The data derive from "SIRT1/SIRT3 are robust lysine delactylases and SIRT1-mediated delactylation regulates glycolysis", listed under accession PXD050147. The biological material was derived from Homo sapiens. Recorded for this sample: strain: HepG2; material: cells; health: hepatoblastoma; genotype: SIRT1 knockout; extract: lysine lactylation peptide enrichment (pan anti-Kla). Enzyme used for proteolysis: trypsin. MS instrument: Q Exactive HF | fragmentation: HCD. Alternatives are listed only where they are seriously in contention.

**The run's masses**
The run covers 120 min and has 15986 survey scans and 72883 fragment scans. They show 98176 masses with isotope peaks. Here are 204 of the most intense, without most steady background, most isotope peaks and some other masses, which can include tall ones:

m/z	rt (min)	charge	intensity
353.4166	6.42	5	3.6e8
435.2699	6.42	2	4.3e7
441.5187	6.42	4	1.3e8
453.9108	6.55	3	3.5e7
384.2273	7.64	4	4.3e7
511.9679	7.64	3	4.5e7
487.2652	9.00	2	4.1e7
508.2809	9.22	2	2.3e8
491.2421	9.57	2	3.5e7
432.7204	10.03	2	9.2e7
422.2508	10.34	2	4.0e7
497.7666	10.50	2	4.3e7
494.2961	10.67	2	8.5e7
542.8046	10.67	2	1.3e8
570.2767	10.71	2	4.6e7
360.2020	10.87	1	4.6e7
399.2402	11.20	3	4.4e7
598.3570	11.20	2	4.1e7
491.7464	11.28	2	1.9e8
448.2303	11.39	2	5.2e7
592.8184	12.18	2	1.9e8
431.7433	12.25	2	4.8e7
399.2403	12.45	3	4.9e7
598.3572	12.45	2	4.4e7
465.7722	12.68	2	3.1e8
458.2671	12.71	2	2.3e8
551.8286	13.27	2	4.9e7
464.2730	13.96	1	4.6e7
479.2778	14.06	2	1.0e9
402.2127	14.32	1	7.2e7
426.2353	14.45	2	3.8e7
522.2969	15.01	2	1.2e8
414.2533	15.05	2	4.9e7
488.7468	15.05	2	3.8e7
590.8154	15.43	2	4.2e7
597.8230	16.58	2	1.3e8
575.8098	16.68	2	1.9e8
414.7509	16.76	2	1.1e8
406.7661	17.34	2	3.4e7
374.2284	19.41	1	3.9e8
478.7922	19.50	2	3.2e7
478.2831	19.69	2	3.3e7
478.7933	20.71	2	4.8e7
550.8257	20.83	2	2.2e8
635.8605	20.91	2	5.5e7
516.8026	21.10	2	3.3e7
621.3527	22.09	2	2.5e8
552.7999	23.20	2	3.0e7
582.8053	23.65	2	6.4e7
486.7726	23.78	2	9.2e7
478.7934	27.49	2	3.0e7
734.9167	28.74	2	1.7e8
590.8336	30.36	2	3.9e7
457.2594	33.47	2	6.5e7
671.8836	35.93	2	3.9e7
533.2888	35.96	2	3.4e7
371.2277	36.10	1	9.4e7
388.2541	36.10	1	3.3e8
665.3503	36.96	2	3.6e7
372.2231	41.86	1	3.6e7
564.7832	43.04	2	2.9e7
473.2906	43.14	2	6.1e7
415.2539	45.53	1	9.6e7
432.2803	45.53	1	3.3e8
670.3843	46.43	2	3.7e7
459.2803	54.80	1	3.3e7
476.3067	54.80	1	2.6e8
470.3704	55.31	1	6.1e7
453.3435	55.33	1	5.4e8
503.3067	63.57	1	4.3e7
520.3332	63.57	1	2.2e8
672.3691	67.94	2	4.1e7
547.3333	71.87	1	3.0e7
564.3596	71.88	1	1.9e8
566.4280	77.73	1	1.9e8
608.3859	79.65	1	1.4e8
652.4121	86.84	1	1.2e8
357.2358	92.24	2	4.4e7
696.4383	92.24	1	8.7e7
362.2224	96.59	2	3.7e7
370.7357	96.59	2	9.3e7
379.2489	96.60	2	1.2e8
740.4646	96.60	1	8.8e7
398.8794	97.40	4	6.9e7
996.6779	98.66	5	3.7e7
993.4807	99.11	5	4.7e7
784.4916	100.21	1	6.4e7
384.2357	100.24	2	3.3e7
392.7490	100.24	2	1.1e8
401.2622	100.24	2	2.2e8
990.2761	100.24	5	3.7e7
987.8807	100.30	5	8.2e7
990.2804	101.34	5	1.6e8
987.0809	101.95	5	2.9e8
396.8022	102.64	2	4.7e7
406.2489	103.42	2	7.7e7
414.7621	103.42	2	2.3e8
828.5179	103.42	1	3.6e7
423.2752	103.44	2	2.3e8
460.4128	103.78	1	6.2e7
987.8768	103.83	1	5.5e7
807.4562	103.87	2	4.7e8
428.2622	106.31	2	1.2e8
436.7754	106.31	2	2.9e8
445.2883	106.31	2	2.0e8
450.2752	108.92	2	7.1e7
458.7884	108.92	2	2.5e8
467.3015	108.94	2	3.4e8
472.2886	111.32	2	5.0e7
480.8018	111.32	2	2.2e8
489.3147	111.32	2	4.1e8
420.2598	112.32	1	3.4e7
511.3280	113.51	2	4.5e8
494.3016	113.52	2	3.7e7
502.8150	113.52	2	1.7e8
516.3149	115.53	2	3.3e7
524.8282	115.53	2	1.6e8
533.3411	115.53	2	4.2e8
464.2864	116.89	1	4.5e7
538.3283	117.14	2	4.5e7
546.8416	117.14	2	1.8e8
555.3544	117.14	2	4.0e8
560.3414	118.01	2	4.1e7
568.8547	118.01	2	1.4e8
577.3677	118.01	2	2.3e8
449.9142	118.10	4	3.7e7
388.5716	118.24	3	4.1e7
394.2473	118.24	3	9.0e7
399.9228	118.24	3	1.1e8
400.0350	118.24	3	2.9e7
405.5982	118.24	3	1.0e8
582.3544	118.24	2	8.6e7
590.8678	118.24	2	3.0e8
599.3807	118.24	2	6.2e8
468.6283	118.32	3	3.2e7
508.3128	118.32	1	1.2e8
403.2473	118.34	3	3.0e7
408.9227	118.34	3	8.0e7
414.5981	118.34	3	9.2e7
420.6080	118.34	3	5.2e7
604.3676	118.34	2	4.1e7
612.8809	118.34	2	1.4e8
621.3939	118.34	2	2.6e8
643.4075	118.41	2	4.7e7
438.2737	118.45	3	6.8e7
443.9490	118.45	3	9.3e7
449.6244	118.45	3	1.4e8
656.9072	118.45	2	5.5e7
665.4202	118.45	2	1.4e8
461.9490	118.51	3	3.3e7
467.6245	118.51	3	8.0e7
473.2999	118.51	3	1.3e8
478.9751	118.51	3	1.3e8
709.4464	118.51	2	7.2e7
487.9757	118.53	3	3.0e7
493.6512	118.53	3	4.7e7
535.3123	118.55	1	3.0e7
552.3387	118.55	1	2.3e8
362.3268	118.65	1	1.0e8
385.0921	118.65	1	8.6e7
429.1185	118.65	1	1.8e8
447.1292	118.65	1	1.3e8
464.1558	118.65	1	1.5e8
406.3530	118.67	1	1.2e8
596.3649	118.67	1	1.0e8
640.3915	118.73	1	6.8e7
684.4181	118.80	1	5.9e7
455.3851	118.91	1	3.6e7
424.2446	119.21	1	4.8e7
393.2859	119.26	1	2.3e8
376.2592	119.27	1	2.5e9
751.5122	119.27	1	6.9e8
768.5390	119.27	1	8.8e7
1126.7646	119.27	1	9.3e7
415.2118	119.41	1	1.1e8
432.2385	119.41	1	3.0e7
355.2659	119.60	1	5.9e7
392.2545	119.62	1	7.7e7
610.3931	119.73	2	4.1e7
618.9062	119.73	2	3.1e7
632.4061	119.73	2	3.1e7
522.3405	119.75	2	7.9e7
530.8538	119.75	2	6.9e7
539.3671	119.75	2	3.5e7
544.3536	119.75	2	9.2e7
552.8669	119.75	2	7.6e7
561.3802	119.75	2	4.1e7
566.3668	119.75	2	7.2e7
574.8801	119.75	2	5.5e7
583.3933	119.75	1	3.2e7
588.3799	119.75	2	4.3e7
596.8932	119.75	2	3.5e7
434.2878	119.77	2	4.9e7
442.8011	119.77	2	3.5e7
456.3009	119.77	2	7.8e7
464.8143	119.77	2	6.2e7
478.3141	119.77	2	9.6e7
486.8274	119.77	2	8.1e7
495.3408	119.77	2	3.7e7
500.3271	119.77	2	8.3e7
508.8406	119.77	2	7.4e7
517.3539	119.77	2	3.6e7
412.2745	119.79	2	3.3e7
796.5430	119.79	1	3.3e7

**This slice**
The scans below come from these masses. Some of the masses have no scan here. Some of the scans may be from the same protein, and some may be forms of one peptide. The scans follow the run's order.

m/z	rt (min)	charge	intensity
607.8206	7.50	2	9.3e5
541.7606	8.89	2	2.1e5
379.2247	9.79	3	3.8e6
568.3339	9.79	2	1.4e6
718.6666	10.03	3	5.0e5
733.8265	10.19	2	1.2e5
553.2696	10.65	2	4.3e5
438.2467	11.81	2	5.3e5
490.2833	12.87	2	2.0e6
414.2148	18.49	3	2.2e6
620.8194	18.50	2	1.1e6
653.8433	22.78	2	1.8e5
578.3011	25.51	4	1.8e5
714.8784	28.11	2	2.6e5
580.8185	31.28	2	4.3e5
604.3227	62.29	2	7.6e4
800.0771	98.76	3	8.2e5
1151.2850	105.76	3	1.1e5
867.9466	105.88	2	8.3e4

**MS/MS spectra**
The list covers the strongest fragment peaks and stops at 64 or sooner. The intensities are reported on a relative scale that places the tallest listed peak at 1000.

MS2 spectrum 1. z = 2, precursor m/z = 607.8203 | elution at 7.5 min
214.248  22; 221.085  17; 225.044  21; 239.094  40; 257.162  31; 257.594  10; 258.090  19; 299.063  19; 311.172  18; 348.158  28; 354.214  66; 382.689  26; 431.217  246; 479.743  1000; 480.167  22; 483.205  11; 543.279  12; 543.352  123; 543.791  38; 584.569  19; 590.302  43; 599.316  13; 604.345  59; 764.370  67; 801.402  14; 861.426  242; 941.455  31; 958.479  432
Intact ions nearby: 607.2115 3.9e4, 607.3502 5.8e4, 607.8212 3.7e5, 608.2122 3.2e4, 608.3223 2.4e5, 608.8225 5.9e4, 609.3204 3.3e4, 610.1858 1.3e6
Peptide call: AGKPPC[Carbamidomethyl]GATK[Lactyl]R
Certainty: moderate
Peaks accounted for: b3 at 257.16, internal PC[Carbamidomethyl] at 258.09, b4 at 354.21, y6(2+) at 382.69, y7(2+) at 431.22, y8(2+) at 479.74, internal PPC[Carbamidomethyl]GA at 483.21, y9(2+) at 543.79, y5 at 604.35, y6 at 764.37, y7 at 861.43, y8-NH3 at 941.46, y8 at 958.48

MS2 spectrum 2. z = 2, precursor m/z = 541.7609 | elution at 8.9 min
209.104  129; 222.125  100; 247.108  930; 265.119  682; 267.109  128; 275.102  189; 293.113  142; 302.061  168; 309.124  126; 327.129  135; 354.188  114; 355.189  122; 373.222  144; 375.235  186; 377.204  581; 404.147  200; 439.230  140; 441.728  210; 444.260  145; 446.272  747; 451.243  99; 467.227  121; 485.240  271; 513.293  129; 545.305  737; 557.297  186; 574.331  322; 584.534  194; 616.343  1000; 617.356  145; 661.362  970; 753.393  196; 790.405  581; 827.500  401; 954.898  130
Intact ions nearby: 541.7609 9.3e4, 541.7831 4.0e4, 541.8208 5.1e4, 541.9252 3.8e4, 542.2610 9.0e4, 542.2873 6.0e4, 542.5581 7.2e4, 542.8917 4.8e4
Peptide call: EYESQAK[Lactyl]R
Certainty: strong
Peaks accounted for: a2 at 265.12, b2-H2O at 275.10, b2 at 293.11, y2 at 375.24, b3-H2O at 404.15, y3 at 446.27, y4 at 574.33, y5 at 661.36, y6 at 790.41

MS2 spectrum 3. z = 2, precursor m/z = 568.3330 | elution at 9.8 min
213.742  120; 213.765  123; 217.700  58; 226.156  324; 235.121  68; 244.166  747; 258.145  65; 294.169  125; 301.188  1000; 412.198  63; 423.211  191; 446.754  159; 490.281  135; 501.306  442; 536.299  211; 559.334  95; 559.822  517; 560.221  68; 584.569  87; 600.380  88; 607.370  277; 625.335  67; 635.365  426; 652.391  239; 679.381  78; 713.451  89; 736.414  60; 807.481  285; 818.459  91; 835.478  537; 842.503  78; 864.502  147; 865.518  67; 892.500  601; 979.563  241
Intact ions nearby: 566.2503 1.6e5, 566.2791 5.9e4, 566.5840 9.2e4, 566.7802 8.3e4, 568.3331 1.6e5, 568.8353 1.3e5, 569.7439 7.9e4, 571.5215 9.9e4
Peptide call: RHELVK[Lactyl]GPK
Certainty: strong
Peaks accounted for: y2-H2O at 226.16, y2 at 244.17, internal K[Lactyl]G at 258.15, b2 at 294.17, y3 at 301.19, b3 at 423.21, b7(2+) at 446.75, y8(2+) at 490.28, y4 at 501.31, b4 at 536.30, parent-H2O(2+) at 559.33, parent-NH3(2+) at 559.82, y5 at 600.38, a5 at 607.37, b5 at 635.37, y6 at 713.45, a6 at 807.48, b6-NH3 at 818.46, b6 at 835.48, y7 at 842.50, a7 at 864.50, b7 at 892.50, y8 at 979.56

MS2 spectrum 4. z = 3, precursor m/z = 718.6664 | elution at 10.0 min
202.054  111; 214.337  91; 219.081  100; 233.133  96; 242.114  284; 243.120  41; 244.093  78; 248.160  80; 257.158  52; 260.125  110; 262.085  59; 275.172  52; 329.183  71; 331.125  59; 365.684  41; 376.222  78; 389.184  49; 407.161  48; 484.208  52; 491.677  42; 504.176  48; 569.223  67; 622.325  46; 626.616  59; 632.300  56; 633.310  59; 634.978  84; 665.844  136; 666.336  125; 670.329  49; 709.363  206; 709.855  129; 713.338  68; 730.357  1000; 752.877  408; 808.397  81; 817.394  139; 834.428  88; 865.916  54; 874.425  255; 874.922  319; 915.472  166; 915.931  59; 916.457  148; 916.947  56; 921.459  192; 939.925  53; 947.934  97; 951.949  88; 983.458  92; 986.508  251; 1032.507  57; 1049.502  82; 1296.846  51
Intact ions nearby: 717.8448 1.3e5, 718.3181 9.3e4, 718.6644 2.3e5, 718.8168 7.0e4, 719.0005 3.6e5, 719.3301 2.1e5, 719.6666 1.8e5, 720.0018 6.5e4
Peptide call: STAM[Oxidation]NESSSGK[Lactyl]AGKPPC[Carbamidomethyl]GATK
Certainty: strong
Peaks accounted for: internal AM[Oxidation] at 219.08, b3-H2O at 242.11, internal NE at 244.09, y2 at 248.16, b3 at 260.13, internal M[Oxidation]N at 262.09, internal GK[Lactyl]A at 329.18, internal NES at 331.13, y7(2+) at 365.68, y4 at 376.22, b4 at 407.16, b5-NH3 at 504.18, y12(2+) at 622.33, y6 at 633.31, y13(2+) at 665.84, y14(2+) at 709.36, y7-NH3 at 713.34, y7 at 730.36, y15(2+) at 752.88, y16-H2O(2+) at 808.40, y16(2+) at 817.39, y17-NH3(2+) at 865.92, y17(2+) at 874.43, y17(2+) isotope at 874.92, y9 at 915.47, y18(2+) at 947.93, y19(2+) at 983.46, y10 at 986.51

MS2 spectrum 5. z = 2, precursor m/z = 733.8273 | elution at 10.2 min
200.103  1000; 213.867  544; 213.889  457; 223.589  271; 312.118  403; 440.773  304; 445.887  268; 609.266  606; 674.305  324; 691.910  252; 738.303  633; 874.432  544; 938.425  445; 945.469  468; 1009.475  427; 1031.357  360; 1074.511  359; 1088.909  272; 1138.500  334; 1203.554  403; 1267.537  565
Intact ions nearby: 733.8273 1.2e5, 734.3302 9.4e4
Peptide call: AQEEAK[Lactyl]EAEM[Oxidation]SR
Certainty: strong
Peaks accounted for: b2 at 200.10, b3-NH3 at 312.12, y5 at 609.27, y6-CH4SO at 674.31, y6 at 738.30, y7-CH4SO at 874.43, y7 at 938.43, y8-CH4SO at 945.47, y8 at 1009.48, y9-CH4SO at 1074.51, y9 at 1138.50, y10-CH4SO at 1203.55, y10 at 1267.54

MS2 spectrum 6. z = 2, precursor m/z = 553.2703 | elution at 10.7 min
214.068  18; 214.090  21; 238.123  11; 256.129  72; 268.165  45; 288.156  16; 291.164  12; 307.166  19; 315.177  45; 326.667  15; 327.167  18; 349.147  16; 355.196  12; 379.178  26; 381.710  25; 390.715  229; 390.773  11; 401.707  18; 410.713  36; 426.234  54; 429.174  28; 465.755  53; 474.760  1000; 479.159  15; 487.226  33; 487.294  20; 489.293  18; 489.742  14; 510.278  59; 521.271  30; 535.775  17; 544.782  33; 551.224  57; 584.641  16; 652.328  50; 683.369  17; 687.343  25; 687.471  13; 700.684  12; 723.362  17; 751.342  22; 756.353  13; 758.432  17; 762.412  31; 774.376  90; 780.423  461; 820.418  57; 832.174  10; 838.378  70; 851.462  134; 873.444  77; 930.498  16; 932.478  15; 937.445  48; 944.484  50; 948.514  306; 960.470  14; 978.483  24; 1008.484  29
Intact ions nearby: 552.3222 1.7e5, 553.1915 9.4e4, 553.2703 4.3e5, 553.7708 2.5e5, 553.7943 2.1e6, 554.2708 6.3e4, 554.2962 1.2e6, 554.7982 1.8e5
Peptide call: PAVSK[Lactyl]GDGM[Oxidation]R
Certainty: weak
Peaks accounted for: b3 at 268.17, y3-CH4SO at 315.18, b4 at 355.20, y3 at 379.18, y5-CH4SO at 487.23, parent-CH4SO(2+) at 521.27, y5 at 551.22, y6-CH4SO at 687.34, y6 at 751.34, y7-CH4SO at 774.38, y7 at 838.38, y8-CH4SO at 873.44, y8 at 937.45, y9-CH4SO at 944.48, y9 at 1008.48

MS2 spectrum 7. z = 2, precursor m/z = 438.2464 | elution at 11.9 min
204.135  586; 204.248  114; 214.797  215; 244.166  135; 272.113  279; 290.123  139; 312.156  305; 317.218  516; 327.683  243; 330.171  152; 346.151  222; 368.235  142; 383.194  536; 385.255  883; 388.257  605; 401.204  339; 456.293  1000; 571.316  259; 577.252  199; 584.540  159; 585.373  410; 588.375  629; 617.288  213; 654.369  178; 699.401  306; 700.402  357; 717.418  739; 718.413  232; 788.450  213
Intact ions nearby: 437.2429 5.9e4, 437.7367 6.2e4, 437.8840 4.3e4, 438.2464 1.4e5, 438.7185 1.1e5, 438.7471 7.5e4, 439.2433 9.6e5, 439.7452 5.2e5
Peptide call: SAEK[Lactyl]ALGK
Certainty: strong
Peaks accounted for: y2 at 204.14, y3 at 317.22, b6-H2O(2+) at 327.68, internal AEK[Lactyl]-H2O at 383.19, y4 at 388.26, internal AEK[Lactyl] at 401.20, y5 at 588.38, y6-H2O at 699.40, y6 at 717.42, y7 at 788.45

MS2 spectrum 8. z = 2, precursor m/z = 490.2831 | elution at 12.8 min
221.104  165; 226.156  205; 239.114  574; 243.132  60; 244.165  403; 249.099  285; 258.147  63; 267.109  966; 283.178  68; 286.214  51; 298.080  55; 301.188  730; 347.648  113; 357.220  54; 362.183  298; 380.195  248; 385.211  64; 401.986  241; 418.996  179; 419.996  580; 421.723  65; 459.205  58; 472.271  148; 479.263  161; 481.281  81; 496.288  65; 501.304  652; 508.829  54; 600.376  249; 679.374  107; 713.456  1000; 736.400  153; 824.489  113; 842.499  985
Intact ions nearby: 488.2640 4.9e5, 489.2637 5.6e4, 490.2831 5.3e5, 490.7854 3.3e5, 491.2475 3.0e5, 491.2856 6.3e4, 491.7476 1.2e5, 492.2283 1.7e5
Compared with scan 3, the neutral mass is about 156.10 Da lighter. Recurring here: that scan's y2, y3, y4, y5, y6 and y7. Moved by the same mass: scan 3's b3 to 267.11 (b2 here), b4 to 380.20 (b3 here), b5 to 479.26 (b4 here), b6 to 679.37 (b5 here), b7 to 736.40 (b6 here).
Peptide call: HELVK[Lactyl]GPK
Certainty: strong
Peaks accounted for: y2-H2O at 226.16, a2 at 239.11, y2 at 244.17, b2-H2O at 249.10, internal K[Lactyl]G at 258.15, b2 at 267.11, y3-H2O at 283.18, y3 at 301.19, b3-H2O at 362.18, b3 at 380.20, b4 at 479.26, parent-H2O(2+) at 481.28, y4 at 501.30, y5 at 600.38, b5 at 679.37, y6 at 713.46, b6 at 736.40, y7-H2O at 824.49, y7 at 842.50

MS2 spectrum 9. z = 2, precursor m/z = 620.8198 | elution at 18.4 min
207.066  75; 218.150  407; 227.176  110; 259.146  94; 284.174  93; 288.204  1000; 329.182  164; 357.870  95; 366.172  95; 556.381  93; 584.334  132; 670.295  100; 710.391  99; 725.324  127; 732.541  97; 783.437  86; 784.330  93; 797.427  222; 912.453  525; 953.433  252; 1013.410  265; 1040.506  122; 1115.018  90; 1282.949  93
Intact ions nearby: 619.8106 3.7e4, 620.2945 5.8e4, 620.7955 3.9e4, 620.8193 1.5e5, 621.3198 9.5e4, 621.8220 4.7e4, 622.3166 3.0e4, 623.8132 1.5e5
Peptide call: K[Lactyl]QDSGHLDLR
Certainty: strong
Peaks accounted for: y2 at 288.20, b2 at 329.18, y6 at 710.39, b6 at 725.32, y7 at 797.43, y8 at 912.45, b8 at 953.43, y9 at 1040.51

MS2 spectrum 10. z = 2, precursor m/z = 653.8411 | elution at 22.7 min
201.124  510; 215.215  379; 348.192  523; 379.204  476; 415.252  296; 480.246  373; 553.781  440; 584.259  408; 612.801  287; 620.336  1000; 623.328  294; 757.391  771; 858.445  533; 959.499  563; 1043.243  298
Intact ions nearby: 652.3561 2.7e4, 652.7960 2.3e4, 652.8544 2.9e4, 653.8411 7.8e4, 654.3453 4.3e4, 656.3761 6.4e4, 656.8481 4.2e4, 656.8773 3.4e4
Peptide call: SLFTTHSSAK[Lactyl]R
Certainty: moderate
Peaks accounted for: b2 at 201.12, b3 at 348.19, y6(2+) at 379.20, y8(2+) at 480.25, y9(2+) at 553.78, y5 at 620.34, y6 at 757.39, y7 at 858.45, y8 at 959.50

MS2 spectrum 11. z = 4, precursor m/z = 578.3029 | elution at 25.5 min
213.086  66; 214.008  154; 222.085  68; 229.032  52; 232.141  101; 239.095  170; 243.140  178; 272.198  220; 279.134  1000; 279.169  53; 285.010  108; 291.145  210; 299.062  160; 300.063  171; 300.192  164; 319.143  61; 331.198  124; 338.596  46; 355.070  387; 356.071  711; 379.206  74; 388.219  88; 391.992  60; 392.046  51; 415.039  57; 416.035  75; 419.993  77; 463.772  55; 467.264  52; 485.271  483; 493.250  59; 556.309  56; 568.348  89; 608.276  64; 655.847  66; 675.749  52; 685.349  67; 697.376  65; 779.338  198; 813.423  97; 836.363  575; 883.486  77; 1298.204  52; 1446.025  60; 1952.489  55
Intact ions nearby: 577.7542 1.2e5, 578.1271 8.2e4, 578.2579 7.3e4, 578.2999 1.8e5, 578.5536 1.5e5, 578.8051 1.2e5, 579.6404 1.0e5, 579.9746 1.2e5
Peptide call: K[Lactyl]PKAAESVSKPDVSEEAPGPSK
Certainty: very weak
Also possible: KPK[Lactyl]AAESVSKPDVSEEAPGPSK (very weak)
Peaks accounted for (best match): y5(2+) at 243.14, y3 at 331.20, y4 at 388.22, y5-H2O at 467.26, y5 at 485.27, y6 at 556.31, b5 at 568.35, b12(2+) at 655.85, y7 at 685.35, b6 at 697.38, b15(2+) at 813.42, b8 at 883.49

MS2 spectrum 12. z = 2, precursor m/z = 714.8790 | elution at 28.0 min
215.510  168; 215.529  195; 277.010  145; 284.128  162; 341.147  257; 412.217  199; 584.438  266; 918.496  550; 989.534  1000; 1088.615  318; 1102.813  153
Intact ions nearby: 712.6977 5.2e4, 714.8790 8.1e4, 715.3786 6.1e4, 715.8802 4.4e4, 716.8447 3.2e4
Peptide call: GPGEVAGTVTGQK[Lactyl]R
Certainty: very weak
Peaks accounted for: b4 at 341.15, y8 at 918.50, y9 at 989.53, y10 at 1088.62

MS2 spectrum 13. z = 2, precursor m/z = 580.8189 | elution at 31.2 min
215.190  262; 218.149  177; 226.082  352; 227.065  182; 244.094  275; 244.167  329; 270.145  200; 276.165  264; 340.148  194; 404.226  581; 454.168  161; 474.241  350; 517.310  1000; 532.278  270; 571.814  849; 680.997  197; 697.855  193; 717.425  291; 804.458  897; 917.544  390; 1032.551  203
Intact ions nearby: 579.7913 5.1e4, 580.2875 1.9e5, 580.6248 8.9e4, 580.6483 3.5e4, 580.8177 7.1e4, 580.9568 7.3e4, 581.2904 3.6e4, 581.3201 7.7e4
Peptide call: QDLSK[Lactyl]LQTR
Certainty: moderate
Peaks accounted for: b2-H2O at 226.08, b2-NH3 at 227.07, b2 at 244.09, y2 at 276.17, b3-NH3 at 340.15, y3 at 404.23, y4 at 517.31, parent-H2O(2+) at 571.81, y5 at 717.43, y6 at 804.46, y7 at 917.54

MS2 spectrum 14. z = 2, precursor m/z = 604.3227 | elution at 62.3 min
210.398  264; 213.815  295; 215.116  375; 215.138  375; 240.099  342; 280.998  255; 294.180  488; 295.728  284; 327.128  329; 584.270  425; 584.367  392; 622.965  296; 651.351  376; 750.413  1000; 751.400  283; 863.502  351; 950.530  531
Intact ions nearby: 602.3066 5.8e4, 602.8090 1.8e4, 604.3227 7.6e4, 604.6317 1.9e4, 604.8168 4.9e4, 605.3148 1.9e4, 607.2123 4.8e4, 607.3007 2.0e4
Peptide call: EQSIVEK[Lactyl]FR
Certainty: strong
Peaks accounted for: b2-H2O at 240.10, b3-H2O at 327.13, y4 at 651.35, y5 at 750.41, y6 at 863.50, y7 at 950.53

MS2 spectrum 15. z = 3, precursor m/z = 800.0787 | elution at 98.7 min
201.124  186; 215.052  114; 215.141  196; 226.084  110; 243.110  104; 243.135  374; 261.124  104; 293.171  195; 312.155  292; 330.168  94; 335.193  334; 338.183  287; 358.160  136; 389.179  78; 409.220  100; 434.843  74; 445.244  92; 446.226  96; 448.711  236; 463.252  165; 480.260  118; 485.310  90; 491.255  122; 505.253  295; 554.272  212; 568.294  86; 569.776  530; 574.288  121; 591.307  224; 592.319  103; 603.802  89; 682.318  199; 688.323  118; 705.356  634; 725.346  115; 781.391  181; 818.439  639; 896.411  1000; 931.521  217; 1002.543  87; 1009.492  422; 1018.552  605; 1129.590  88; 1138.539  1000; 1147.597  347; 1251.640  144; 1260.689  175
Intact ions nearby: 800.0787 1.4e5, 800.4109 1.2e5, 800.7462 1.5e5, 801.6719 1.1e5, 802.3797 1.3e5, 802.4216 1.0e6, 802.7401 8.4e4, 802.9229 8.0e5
Peptide call: K[Lactyl]HAASDVDLEIESLLNQQSTK
Certainty: strong
Peaks accounted for: internal SL at 201.12, internal LE-CO at 215.14, internal NQ at 243.11, internal LE at 243.14, internal IES-H2O at 312.16, internal IES at 330.17, y3 at 335.19, b2 at 338.18, internal DLE at 358.16, b3 at 409.22, y4-H2O at 445.24, y4-NH3 at 446.23, b8(2+) at 448.71, y4 at 463.25, b4 at 480.26, b9(2+) at 505.25, b10(2+) at 569.78, y5-NH3 at 574.29, y5 at 591.31, b6 at 682.32, y6-NH3 at 688.32, y6 at 705.36, b13-H2O(2+) at 725.35, b7 at 781.39, y7 at 818.44, b8 at 896.41, y8 at 931.52, b9 at 1009.49, y9 at 1018.55, y10-H2O at 1129.59, b10 at 1138.54, y10 at 1147.60, y11 at 1260.69

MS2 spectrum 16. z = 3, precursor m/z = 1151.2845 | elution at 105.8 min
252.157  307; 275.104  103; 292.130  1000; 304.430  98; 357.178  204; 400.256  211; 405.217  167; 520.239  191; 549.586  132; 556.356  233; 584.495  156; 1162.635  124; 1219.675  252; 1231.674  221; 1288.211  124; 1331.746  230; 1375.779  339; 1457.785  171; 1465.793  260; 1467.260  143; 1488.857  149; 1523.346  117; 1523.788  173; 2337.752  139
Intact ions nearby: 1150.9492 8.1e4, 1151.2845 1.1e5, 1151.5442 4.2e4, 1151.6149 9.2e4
Peptide call: YQLDPTASISAK[Lactyl]VNNSSLIGVGYTQTLRPGVK as its M+2 isotope
Certainty: very weak
Also possible: YQLDPTASISAK[Lactyl]VN[Deamidated]NSSLIGVGYTQTLRPGVK as its M+1 isotope (very weak); YQLDPTASISAK[Lactyl]VNN[Deamidated]SSLIGVGYTQTLRPGVK as its M+1 isotope (very weak)
Peaks accounted for (best match): b2-NH3 at 275.10, b2 at 292.13, internal QLD at 357.18, y4 at 400.26, b3 at 405.22, b4 at 520.24, y5 at 556.36, y10 at 1162.64, y11 at 1219.68, y13 at 1375.78, y28(2+) at 1465.79, y14 at 1488.86

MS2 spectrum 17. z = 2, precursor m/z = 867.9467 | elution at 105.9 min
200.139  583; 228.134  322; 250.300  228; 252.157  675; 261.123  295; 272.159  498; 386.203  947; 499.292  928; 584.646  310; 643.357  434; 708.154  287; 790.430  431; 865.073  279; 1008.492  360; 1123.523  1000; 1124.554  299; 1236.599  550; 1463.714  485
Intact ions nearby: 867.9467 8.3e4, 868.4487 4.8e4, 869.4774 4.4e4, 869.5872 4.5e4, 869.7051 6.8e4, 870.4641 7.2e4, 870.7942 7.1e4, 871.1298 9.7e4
Peptide call: K[Lactyl]ANLLDSMFGSPGGLR
Certainty: strong
Peaks accounted for: internal NL-CO at 200.14, internal NL at 228.13, b2 at 272.16, b3 at 386.20, b4 at 499.29, y7 at 643.36, y8 at 790.43, y10 at 1008.49, y11 at 1123.52, b11 at 1236.60, y14 at 1463.71

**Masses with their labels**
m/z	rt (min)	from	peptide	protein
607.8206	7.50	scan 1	AGKPPC[Carbamidomethyl]GATK[Lactyl]R (uncertain)	RTF2, if the peptide is right
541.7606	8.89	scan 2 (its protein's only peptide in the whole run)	EYESQAK[Lactyl]R	HNRNPLL (rests on one peptide)
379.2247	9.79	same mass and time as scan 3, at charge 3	RHELVK[Lactyl]GPK	RTF2
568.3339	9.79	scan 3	RHELVK[Lactyl]GPK	RTF2
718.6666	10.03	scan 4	STAM[Oxidation]NESSSGK[Lactyl]AGKPPC[Carbamidomethyl]GATK	RTF2
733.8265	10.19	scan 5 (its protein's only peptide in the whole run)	AQEEAK[Lactyl]EAEM[Oxidation]SR	DNAJC9 (rests on one peptide)
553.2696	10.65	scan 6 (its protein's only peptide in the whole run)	PAVSK[Lactyl]GDGM[Oxidation]R (only a guess)	AP2A1 (or a close relative), if the peptide is right (rests on one peptide)
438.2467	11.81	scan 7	SAEK[Lactyl]ALGK	RTF2
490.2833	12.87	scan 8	HELVK[Lactyl]GPK	RTF2
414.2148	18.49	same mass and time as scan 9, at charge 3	K[Lactyl]QDSGHLDLR	METTL3
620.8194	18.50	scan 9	K[Lactyl]QDSGHLDLR	METTL3
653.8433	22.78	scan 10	SLFTTHSSAK[Lactyl]R (uncertain)	RTF2, if the peptide is right
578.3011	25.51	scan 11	K[Lactyl]PKAAESVSKPDVSEEAPGPSK (only a guess)	RTF2, if the peptide is right
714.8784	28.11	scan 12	GPGEVAGTVTGQK[Lactyl]R (only a guess)	METTL3, if the peptide is right
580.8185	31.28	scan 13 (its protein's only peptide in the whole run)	QDLSK[Lactyl]LQTR (uncertain)	RPF2, if the peptide is right (rests on one peptide)
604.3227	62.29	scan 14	EQSIVEK[Lactyl]FR	METTL3
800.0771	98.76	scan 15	K[Lactyl]HAASDVDLEIESLLNQQSTK	METTL3
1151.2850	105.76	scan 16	YQLDPTASISAK[Lactyl]VNNSSLIGVGYTQTLRPGVK as its M+2 isotope (only a guess)	VDAC2, if the peptide is right
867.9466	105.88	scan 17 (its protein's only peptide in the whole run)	K[Lactyl]ANLLDSMFGSPGGLR	PATZ1 (rests on one peptide)

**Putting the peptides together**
- Scans 3, 4, 7 and 8: 4 peptides of Replication termination factor 2 (RTF2, Q9BY42). These scans cover residues 11-19, 70-77 and 246-266 of its 306 residues. Scans 1, 10 and 11 may belong here too.
- Scans 9, 14 and 15: 3 peptides of N(6)-adenosine-methyltransferase catalytic subunit METTL3 (METTL3, Q86U44). These scans cover residues 27-36, 215-235 and 257-265 of its 580 residues. Scan 12 may belong here too.